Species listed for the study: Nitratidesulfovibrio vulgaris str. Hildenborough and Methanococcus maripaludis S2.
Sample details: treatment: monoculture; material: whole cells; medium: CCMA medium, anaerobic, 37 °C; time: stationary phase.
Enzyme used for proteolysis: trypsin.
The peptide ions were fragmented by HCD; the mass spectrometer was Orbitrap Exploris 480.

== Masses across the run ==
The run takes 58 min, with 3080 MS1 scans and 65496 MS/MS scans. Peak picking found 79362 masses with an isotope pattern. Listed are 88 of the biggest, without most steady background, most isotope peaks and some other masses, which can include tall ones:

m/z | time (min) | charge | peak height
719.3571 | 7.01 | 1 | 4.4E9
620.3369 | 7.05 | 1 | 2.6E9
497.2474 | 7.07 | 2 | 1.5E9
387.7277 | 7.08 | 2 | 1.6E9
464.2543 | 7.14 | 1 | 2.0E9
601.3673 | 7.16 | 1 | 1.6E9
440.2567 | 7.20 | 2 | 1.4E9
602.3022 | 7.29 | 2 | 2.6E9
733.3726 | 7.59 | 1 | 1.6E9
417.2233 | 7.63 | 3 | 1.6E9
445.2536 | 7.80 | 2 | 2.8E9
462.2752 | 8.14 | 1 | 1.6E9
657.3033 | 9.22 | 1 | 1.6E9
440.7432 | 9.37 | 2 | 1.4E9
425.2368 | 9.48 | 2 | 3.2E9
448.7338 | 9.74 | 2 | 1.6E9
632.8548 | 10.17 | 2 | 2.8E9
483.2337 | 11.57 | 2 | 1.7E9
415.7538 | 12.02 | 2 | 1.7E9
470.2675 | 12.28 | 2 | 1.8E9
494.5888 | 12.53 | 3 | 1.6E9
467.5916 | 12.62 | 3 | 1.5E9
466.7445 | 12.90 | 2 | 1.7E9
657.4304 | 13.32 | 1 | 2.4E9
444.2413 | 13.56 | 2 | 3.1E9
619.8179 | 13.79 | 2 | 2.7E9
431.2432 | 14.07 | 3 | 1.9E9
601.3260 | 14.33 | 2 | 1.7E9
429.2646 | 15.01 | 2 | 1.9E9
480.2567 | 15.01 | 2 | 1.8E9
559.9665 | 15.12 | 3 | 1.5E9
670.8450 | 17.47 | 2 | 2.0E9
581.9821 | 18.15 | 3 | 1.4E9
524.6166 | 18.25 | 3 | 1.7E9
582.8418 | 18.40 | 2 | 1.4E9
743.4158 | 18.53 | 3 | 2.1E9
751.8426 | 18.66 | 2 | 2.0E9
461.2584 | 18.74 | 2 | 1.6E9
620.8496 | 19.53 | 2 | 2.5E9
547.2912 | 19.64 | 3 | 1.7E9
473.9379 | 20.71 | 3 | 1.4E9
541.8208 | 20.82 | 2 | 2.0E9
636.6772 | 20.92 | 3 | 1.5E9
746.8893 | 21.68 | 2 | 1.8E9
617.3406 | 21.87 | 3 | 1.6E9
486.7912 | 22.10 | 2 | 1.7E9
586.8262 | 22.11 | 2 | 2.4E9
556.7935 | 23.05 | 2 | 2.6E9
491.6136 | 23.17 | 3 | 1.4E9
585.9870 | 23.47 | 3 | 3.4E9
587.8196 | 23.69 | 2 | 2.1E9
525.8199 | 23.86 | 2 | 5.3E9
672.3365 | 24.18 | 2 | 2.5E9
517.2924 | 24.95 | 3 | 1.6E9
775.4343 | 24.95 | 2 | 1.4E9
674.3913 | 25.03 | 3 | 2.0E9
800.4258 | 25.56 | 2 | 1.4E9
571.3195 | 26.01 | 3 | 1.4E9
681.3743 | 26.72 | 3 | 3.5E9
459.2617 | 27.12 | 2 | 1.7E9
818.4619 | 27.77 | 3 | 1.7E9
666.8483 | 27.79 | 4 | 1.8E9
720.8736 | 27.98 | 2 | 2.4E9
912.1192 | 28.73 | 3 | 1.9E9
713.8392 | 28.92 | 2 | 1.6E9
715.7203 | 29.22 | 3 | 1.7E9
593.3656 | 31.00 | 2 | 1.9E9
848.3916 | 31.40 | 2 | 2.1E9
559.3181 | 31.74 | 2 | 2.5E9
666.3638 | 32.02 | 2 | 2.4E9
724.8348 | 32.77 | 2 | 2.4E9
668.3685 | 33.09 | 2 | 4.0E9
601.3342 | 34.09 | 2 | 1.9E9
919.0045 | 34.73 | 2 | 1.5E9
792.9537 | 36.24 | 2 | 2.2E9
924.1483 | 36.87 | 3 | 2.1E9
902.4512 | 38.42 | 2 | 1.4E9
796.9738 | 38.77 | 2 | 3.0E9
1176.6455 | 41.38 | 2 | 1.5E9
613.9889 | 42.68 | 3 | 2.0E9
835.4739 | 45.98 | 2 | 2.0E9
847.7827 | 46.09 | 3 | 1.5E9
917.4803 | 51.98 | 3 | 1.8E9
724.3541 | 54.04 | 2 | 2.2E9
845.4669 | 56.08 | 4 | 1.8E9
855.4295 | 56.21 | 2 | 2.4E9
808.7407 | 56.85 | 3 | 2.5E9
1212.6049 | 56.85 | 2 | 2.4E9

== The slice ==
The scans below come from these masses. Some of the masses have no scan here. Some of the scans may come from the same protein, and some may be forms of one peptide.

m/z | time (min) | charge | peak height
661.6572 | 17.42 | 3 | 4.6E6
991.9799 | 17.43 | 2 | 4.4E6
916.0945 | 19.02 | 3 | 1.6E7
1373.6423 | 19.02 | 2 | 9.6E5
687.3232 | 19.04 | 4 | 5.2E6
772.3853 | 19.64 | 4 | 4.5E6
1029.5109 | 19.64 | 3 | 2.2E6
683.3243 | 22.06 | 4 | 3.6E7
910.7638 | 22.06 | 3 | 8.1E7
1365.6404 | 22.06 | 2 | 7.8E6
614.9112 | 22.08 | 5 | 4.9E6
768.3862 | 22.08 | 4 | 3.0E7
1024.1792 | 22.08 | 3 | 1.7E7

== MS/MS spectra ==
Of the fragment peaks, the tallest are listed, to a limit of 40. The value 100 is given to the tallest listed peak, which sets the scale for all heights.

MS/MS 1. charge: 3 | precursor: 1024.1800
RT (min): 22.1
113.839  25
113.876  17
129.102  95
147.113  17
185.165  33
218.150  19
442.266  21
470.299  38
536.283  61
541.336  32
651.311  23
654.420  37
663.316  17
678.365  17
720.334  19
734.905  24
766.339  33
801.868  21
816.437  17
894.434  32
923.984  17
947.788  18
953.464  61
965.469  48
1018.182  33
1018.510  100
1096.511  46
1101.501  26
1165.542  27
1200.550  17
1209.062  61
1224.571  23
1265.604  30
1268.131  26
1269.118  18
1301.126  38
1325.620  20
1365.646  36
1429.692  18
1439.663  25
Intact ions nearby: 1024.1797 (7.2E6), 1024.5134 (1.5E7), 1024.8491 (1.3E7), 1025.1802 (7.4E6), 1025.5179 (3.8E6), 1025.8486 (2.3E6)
Peaks accounted for: 147.113: y1; 218.150: y2; 536.283: y5; 651.311: y6; 766.339: y7; 894.434: y8; 965.469: y9; 1096.511: y10; 1224.571: y11; 1325.620: y12; 663.316: y12(2+); 1439.663: y13; 720.334: y13(2+); 801.868: y14(2+); 1101.501: y19(2+); 1165.542: y20(2+); 1209.062: y21(2+); 1265.604: y22(2+); 1301.126: y23(2+); 1365.646: y24(2+); 1429.692: y25(2+); 953.464: y25(3+); 470.299: b4; 541.336: b5; 654.420: b6; 678.365: b12(2+); 734.905: b13(2+); 816.437: b14(2+); 923.984: b16(2+); 1268.131: b22(2+); 129.102: y1-H2O; 1200.550: y21-NH3(2+); 185.165: a2; 1018.182: parent-H2O(3+); 1018.510: parent-NH3(3+); 442.266: int KEAL
Peptide: LVKEALSKNNEELYNTQMAKDDFGNAK [99%]

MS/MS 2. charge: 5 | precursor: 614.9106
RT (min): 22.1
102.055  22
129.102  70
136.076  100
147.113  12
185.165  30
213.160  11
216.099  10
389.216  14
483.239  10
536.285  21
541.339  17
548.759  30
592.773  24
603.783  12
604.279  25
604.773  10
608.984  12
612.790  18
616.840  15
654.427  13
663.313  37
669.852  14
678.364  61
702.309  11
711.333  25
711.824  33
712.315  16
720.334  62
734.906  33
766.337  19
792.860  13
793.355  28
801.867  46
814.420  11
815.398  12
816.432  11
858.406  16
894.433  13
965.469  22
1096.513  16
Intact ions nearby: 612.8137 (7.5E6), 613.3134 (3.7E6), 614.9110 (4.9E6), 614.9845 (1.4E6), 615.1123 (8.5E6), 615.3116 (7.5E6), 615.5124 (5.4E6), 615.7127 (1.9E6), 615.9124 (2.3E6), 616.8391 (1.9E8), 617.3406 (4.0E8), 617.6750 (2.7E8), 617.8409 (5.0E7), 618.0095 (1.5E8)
Same neutral mass as scan 1, in a different charge state and at about the same time. The peaks in common include that scan's y5, y7, y8, y9, y10, y12(2+), y13(2+) and y14(2+).
Peaks accounted for: 147.113: y1; 389.216: y4; 536.285: y5; 766.337: y7; 894.433: y8; 965.469: y9; 483.239: y9(2+); 1096.513: y10; 548.759: y10(2+); 612.790: y11(2+); 663.313: y12(2+); 720.334: y13(2+); 801.867: y14(2+); 858.406: y15(2+); 213.160: b2; 541.339: b5; 654.427: b6; 678.364: b12(2+); 734.906: b13(2+); 816.432: b14(2+); 129.102: y1-H2O; 603.783: y11-H2O(2+); 604.279: y11-NH3(2+); 711.333: y13-H2O(2+); 711.824: y13-NH3(2+); 792.860: y14-H2O(2+); 793.355: y14-NH3(2+); 669.852: b12-NH3(2+); 185.165: a2; 216.099: int NT; 102.055: immonium E; 136.076: immonium Y
Peptide: LVKEALSKNNEELYNTQMAKDDFGNAK [99%]

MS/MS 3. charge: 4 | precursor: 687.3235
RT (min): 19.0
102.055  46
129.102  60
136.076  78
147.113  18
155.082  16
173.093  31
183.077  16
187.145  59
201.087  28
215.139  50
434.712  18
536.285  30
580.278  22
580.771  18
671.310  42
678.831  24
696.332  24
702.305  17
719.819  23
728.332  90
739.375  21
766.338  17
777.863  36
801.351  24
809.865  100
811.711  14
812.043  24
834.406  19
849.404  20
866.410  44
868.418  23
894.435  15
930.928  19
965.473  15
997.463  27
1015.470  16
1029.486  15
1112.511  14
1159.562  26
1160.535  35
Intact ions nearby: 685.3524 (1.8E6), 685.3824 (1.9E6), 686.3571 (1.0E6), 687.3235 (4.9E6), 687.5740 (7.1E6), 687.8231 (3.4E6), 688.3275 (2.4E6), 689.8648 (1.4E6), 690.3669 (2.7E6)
Against scan 2, the neutral mass is about 324.25 Da lighter. Shared peaks include that scan's y1, y5, y7, y8 and y9.
Peaks accounted for: 147.113: y1; 536.285: y5; 766.338: y7; 894.435: y8; 965.473: y9; 1112.511: y10; 671.310: y12(2+); 728.332: y13(2+); 809.865: y14(2+); 866.410: y15(2+); 930.928: y16(2+); 811.711: y21(3+); 849.404: y22(3+); 201.087: b2; 1015.470: b9; 129.102: y1-H2O; 696.332: y13-CH4SO(2+); 719.819: y13-NH3(2+); 777.863: y14-CH4SO(2+); 801.351: y14-NH3(2+); 834.406: y15-CH4SO(2+); 183.077: b2-H2O; 739.375: b7-H2O; 868.418: b8-H2O; 434.712: b8-H2O(2+); 997.463: b9-H2O; 102.055: a1; 173.093: a2; 136.076: immonium Y; 812.043: y21(3+) 13C
Peptide: EALSKNNEELYNTQM(+15.99)AKDDFGNAK [99%]

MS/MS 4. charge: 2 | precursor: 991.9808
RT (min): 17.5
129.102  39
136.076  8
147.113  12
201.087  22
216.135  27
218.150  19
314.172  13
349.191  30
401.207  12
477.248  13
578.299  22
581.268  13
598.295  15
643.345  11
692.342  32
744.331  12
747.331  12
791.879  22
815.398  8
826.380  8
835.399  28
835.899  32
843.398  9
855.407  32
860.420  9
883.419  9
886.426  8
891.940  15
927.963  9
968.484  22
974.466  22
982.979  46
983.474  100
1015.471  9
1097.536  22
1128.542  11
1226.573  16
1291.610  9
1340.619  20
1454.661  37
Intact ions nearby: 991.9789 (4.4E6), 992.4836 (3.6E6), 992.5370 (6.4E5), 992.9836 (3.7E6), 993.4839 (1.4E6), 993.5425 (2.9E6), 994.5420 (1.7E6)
Against scan 3, this peptide measures about 763.32 Da lighter. Recurring here: that scan's b2, b9 and y1. Shifted by that mass: that scan's y10 to 349.191 (y3 here).
Peaks accounted for: 147.113: y1; 218.150: y2; 349.191: y3; 477.248: y4; 578.299: y5; 692.342: y6; 855.407: y7; 968.484: y8; 1097.536: y9; 1226.573: y10; 1340.619: y11; 1454.661: y12; 791.879: y13(2+); 835.399: y14(2+); 891.940: y15(2+); 201.087: b2; 314.172: b3; 401.207: b4; 643.345: b6; 886.426: b8; 1015.471: b9; 1128.542: b10; 1291.610: b11; 883.419: b15(2+); 129.102: y1-H2O; 826.380: y14-H2O(2+); 982.979: parent-H2O(2+); 983.474: parent-NH3(2+); 216.135: int SK; 136.076: immonium Y; 835.899: y14(2+) 13C
Peptide: EALSKNNEELYNTQMAK [99%]

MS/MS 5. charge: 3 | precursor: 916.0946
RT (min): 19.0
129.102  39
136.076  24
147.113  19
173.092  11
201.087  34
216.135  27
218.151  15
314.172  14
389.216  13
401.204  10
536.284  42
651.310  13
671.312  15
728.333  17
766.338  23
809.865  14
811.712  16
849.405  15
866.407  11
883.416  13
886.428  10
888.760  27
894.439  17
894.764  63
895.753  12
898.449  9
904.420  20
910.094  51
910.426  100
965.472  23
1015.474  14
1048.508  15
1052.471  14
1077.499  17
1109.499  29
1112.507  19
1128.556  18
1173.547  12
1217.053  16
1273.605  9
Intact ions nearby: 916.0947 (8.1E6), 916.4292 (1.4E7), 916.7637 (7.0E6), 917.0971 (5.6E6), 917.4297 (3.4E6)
Same neutral mass as scan 3, in a different charge state and at about the same time. Recurring here: scan 3's y9, y10, y12(2+), y13(2+), y14(2+), y15(2+), y21(3+) and y22(3+).
Peaks accounted for: 147.113: y1; 218.151: y2; 389.216: y4; 536.284: y5; 651.310: y6; 766.338: y7; 894.439: y8; 965.472: y9; 1112.507: y10; 671.312: y12(2+); 728.333: y13(2+); 809.865: y14(2+); 866.407: y15(2+); 1052.471: y18(2+); 1109.499: y19(2+); 1173.547: y20(2+); 1217.053: y21(2+); 811.712: y21(3+); 1273.605: y22(2+); 849.405: y22(3+); 201.087: b2; 314.172: b3; 401.204: b4; 886.428: b8; 1015.474: b9; 1128.556: b10; 129.102: y1-H2O; 1048.508: y10-CH4SO; 1077.499: y19-CH4SO(2+); 173.092: a2; 894.764: parent-CH4SO(3+); 910.094: parent-H2O(3+); 910.426: parent-NH3(3+); 216.135: int SK; 136.076: immonium Y
Peptide: EALSKNNEELYNTQM(+15.99)AKDDFGNAK [99%]

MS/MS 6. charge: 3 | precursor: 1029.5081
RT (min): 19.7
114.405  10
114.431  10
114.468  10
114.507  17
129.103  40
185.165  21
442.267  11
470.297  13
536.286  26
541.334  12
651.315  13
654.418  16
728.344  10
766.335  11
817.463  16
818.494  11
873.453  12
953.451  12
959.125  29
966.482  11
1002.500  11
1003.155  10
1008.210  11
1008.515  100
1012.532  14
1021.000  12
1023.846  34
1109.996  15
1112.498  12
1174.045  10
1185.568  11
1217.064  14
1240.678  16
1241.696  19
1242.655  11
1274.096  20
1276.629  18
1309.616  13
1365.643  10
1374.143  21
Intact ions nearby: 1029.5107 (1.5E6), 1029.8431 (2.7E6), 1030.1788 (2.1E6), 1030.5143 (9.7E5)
Compared with scan 1, this peptide measures about 15.98 Da heavier. Recurring here: that scan's b4, b5, b6, y5, y6 and y7. Shifted by that mass, divided by the ion's charge: that scan's y10 to 1112.498, y21(2+) to 1217.064.
Peaks accounted for: 536.286: y5; 651.315: y6; 766.335: y7; 1112.498: y10; 728.344: y13(2+); 1217.064: y21(2+); 470.297: b4; 541.334: b5; 654.418: b6; 873.453: b15(2+); 129.103: y1-H2O; 185.165: a2; 1023.846: parent-NH3(3+); 442.267: int KEAL
Peptide: LVKEALSKNNEELYNTQM(+15.99)AKDDFGNAK [90%]

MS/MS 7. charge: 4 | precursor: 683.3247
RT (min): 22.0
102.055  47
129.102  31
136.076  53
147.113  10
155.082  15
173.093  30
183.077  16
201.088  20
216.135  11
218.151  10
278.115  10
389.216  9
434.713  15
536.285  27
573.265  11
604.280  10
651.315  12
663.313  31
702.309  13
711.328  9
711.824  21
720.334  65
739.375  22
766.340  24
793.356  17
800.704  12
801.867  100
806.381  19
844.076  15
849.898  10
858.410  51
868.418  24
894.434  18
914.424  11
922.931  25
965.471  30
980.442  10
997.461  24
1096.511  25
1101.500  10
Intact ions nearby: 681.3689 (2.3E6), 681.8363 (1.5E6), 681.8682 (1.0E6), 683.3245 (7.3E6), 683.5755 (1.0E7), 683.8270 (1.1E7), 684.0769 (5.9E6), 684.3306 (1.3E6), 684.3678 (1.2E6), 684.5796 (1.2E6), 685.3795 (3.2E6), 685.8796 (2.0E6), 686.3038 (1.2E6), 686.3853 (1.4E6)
Compared with scan 5, the neutral mass is about 15.99 Da lighter. Recurring here: that scan's y1, y2, y4, y5, y6, y7, y8 and y9. Shifted by that mass, divided by the ion's charge: scan 5's y10 to 1096.511, y12(2+) to 663.313, y13(2+) to 720.334, y14(2+) to 801.867, y15(2+) to 858.410.
Peaks accounted for: 147.113: y1; 218.151: y2; 389.216: y4; 536.285: y5; 651.315: y6; 766.340: y7; 894.434: y8; 965.471: y9; 1096.511: y10; 663.313: y12(2+); 720.334: y13(2+); 801.867: y14(2+); 858.410: y15(2+); 922.931: y16(2+); 1101.500: y19(2+); 806.381: y21(3+); 844.076: y22(3+); 201.088: b2; 129.102: y1-H2O; 604.280: y11-NH3(2+); 711.328: y13-H2O(2+); 711.824: y13-NH3(2+); 793.356: y14-NH3(2+); 849.898: y15-NH3(2+); 914.424: y16-NH3(2+); 183.077: b2-H2O; 739.375: b7-H2O; 868.418: b8-H2O; 434.713: b8-H2O(2+); 997.461: b9-H2O; 102.055: a1; 173.093: a2; 216.135: int SK; 278.115: int YN; 136.076: immonium Y
Peptide: EALSKNNEELYNTQMAKDDFGNAK [99%]

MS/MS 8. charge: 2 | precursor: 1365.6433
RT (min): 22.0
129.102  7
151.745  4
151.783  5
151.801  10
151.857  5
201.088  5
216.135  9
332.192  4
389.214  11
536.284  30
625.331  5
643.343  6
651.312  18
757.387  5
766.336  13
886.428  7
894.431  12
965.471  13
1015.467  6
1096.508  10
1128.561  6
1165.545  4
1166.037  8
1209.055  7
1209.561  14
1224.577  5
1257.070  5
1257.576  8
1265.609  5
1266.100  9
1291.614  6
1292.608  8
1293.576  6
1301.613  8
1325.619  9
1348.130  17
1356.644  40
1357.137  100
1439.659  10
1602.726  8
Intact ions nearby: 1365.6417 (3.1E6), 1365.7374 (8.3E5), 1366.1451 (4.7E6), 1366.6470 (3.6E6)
The same neutral mass as scan 7, in a different charge state and at about the same time. The peaks in common include scan 7's b2, y4, y5, y6, y7, y8, y9 and y10.
Peaks accounted for: 332.192: y3; 389.214: y4; 536.284: y5; 651.312: y6; 766.336: y7; 894.431: y8; 965.471: y9; 1096.508: y10; 1224.577: y11; 1325.619: y12; 1439.659: y13; 1602.726: y14; 1165.545: y20(2+); 1209.055: y21(2+); 1265.609: y22(2+); 201.088: b2; 643.343: b6; 757.387: b7; 886.428: b8; 1015.467: b9; 1128.561: b10; 1291.614: b11; 1257.070: b22(2+); 1292.608: b23(2+); 129.102: y1-H2O; 625.331: b6-H2O; 1356.644: parent-H2O(2+); 1357.137: parent-NH3(2+); 216.135: int SK; 1166.037: y20(2+) 13C; 1209.561: y21(2+) 13C; 1257.576: b22(2+) 13C; 1266.100: y22(2+) 13C
Peptide: EALSKNNEELYNTQMAKDDFGNAK [99%]

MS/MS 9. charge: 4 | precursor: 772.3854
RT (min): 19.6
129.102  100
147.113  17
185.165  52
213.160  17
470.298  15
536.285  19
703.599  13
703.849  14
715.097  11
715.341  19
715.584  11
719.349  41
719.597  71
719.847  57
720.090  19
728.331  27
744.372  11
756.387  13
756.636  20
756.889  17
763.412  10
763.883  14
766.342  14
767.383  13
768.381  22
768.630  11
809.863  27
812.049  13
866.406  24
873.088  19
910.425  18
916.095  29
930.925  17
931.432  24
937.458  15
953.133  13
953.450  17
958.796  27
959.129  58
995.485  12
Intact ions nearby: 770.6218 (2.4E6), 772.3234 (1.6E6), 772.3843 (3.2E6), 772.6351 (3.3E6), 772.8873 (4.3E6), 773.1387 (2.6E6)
Same neutral mass as scan 6, at another charge and at about the same time. Recurring here: that scan's b4, y5, y7 and y13(2+).
Peaks accounted for: 147.113: y1; 536.285: y5; 766.342: y7; 728.331: y13(2+); 809.863: y14(2+); 866.406: y15(2+); 930.925: y16(2+); 873.088: y23(3+); 916.095: y24(3+); 958.796: y25(3+); 719.349: y25(4+); 213.160: b2; 470.298: b4; 129.102: y1-H2O; 185.165: a2; 756.387: parent-CH4SO(4+); 719.597: y25(4+) 13C; 719.847: y25(4+) 13C2; 756.636: parent-CH4SO(4+) 13C; 756.889: parent-CH4SO(4+) 13C2; 931.432: y16(2+) 13C; 959.129: y25(3+) 13C
Peptide: LVKEALSKNNEELYNTQM(+15.99)AKDDFGNAK [90%]

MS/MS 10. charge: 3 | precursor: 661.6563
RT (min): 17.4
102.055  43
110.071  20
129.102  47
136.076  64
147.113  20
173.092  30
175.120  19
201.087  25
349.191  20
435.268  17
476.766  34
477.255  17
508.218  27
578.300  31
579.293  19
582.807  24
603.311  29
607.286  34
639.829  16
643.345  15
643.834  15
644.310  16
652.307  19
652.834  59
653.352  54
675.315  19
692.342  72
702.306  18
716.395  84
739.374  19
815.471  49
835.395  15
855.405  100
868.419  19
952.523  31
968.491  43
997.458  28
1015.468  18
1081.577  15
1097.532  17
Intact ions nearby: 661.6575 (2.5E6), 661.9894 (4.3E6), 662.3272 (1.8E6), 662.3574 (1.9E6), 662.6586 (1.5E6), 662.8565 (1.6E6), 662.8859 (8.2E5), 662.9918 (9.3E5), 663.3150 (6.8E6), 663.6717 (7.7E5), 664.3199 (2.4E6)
The same neutral mass as scan 4, in a different charge state and at about the same time. Recurring here: that scan's y3, y4, y5, y6, y7, y8, y9 and y14(2+).
Peaks accounted for: 147.113: y1; 349.191: y3; 477.255: y4; 578.300: y5; 692.342: y6; 855.405: y7; 968.491: y8; 1097.532: y9; 835.395: y14(2+); 201.087: b2; 643.345: b6; 1015.468: b9; 129.102: y1-H2O; 675.315: y6-NH3; 739.374: b7-H2O; 868.419: b8-H2O; 997.458: b9-H2O; 102.055: a1; 173.092: a2; 136.076: immonium Y
Peptide: EALSKNNEELYNTQMAK [99%]

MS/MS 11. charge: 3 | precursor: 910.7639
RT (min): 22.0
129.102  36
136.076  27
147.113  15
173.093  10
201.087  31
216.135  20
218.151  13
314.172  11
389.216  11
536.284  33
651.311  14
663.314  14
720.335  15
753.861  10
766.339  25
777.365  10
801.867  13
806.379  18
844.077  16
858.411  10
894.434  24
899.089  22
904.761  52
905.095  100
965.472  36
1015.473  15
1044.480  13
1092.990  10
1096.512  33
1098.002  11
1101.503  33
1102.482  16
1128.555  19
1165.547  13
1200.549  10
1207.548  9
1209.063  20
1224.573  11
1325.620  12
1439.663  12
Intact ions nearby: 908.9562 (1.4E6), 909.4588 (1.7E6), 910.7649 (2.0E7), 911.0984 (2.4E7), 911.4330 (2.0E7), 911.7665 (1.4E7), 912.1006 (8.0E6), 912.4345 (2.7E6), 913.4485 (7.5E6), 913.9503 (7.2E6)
The same neutral mass as scan 7, at another charge and at about the same time. Recurring here: that scan's y9, y10, y12(2+), y13(2+), y14(2+), y15(2+), y19(2+) and y21(3+).
Peaks accounted for: 147.113: y1; 218.151: y2; 389.216: y4; 536.284: y5; 651.311: y6; 766.339: y7; 894.434: y8; 965.472: y9; 1096.512: y10; 1224.573: y11; 1325.620: y12; 663.314: y12(2+); 1439.663: y13; 720.335: y13(2+); 801.867: y14(2+); 858.411: y15(2+); 1044.480: y18(2+); 1101.503: y19(2+); 1165.547: y20(2+); 1209.063: y21(2+); 806.379: y21(3+); 201.087: b2; 314.172: b3; 1015.473: b9; 1128.555: b10; 753.861: b13(2+); 1098.002: b19(2+); 129.102: y1-H2O; 1207.548: y11-NH3; 1092.990: y19-NH3(2+); 1200.549: y21-NH3(2+); 173.093: a2; 904.761: parent-H2O(3+); 905.095: parent-NH3(3+); 216.135: int SK; 136.076: immonium Y
Peptide: EALSKNNEELYNTQMAKDDFGNAK [99%]

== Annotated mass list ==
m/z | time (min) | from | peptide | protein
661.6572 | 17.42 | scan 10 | EALSKNNEELYNTQMAK | ftsz2
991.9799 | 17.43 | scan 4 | EALSKNNEELYNTQMAK | ftsz2
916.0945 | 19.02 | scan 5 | EALSKNNEELYNTQM(+15.99)AKDDFGNAK | ftsz2
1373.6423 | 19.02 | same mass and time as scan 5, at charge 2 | EALSKNNEELYNTQM(+15.99)AKDDFGNAK | ftsz2
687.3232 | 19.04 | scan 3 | EALSKNNEELYNTQM(+15.99)AKDDFGNAK | ftsz2
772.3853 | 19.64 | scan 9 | LVKEALSKNNEELYNTQM(+15.99)AKDDFGNAK | ftsz2
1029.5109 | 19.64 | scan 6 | LVKEALSKNNEELYNTQM(+15.99)AKDDFGNAK | ftsz2
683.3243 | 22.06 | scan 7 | EALSKNNEELYNTQMAKDDFGNAK | ftsz2
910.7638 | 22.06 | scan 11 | EALSKNNEELYNTQMAKDDFGNAK | ftsz2
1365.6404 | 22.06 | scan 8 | EALSKNNEELYNTQMAKDDFGNAK | ftsz2
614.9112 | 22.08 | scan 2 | LVKEALSKNNEELYNTQMAKDDFGNAK | ftsz2
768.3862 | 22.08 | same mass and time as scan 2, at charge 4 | LVKEALSKNNEELYNTQMAKDDFGNAK | ftsz2
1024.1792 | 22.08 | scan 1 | LVKEALSKNNEELYNTQMAKDDFGNAK | ftsz2

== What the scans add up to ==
- Scans 1, 2, 3, 4, 5, 6, 7, 8, 9, 10 and 11: 3 peptides of Cell division protein FtsZ (ftsz2, Q6LX52). These scans cover residues 3-29 of its 365 residues.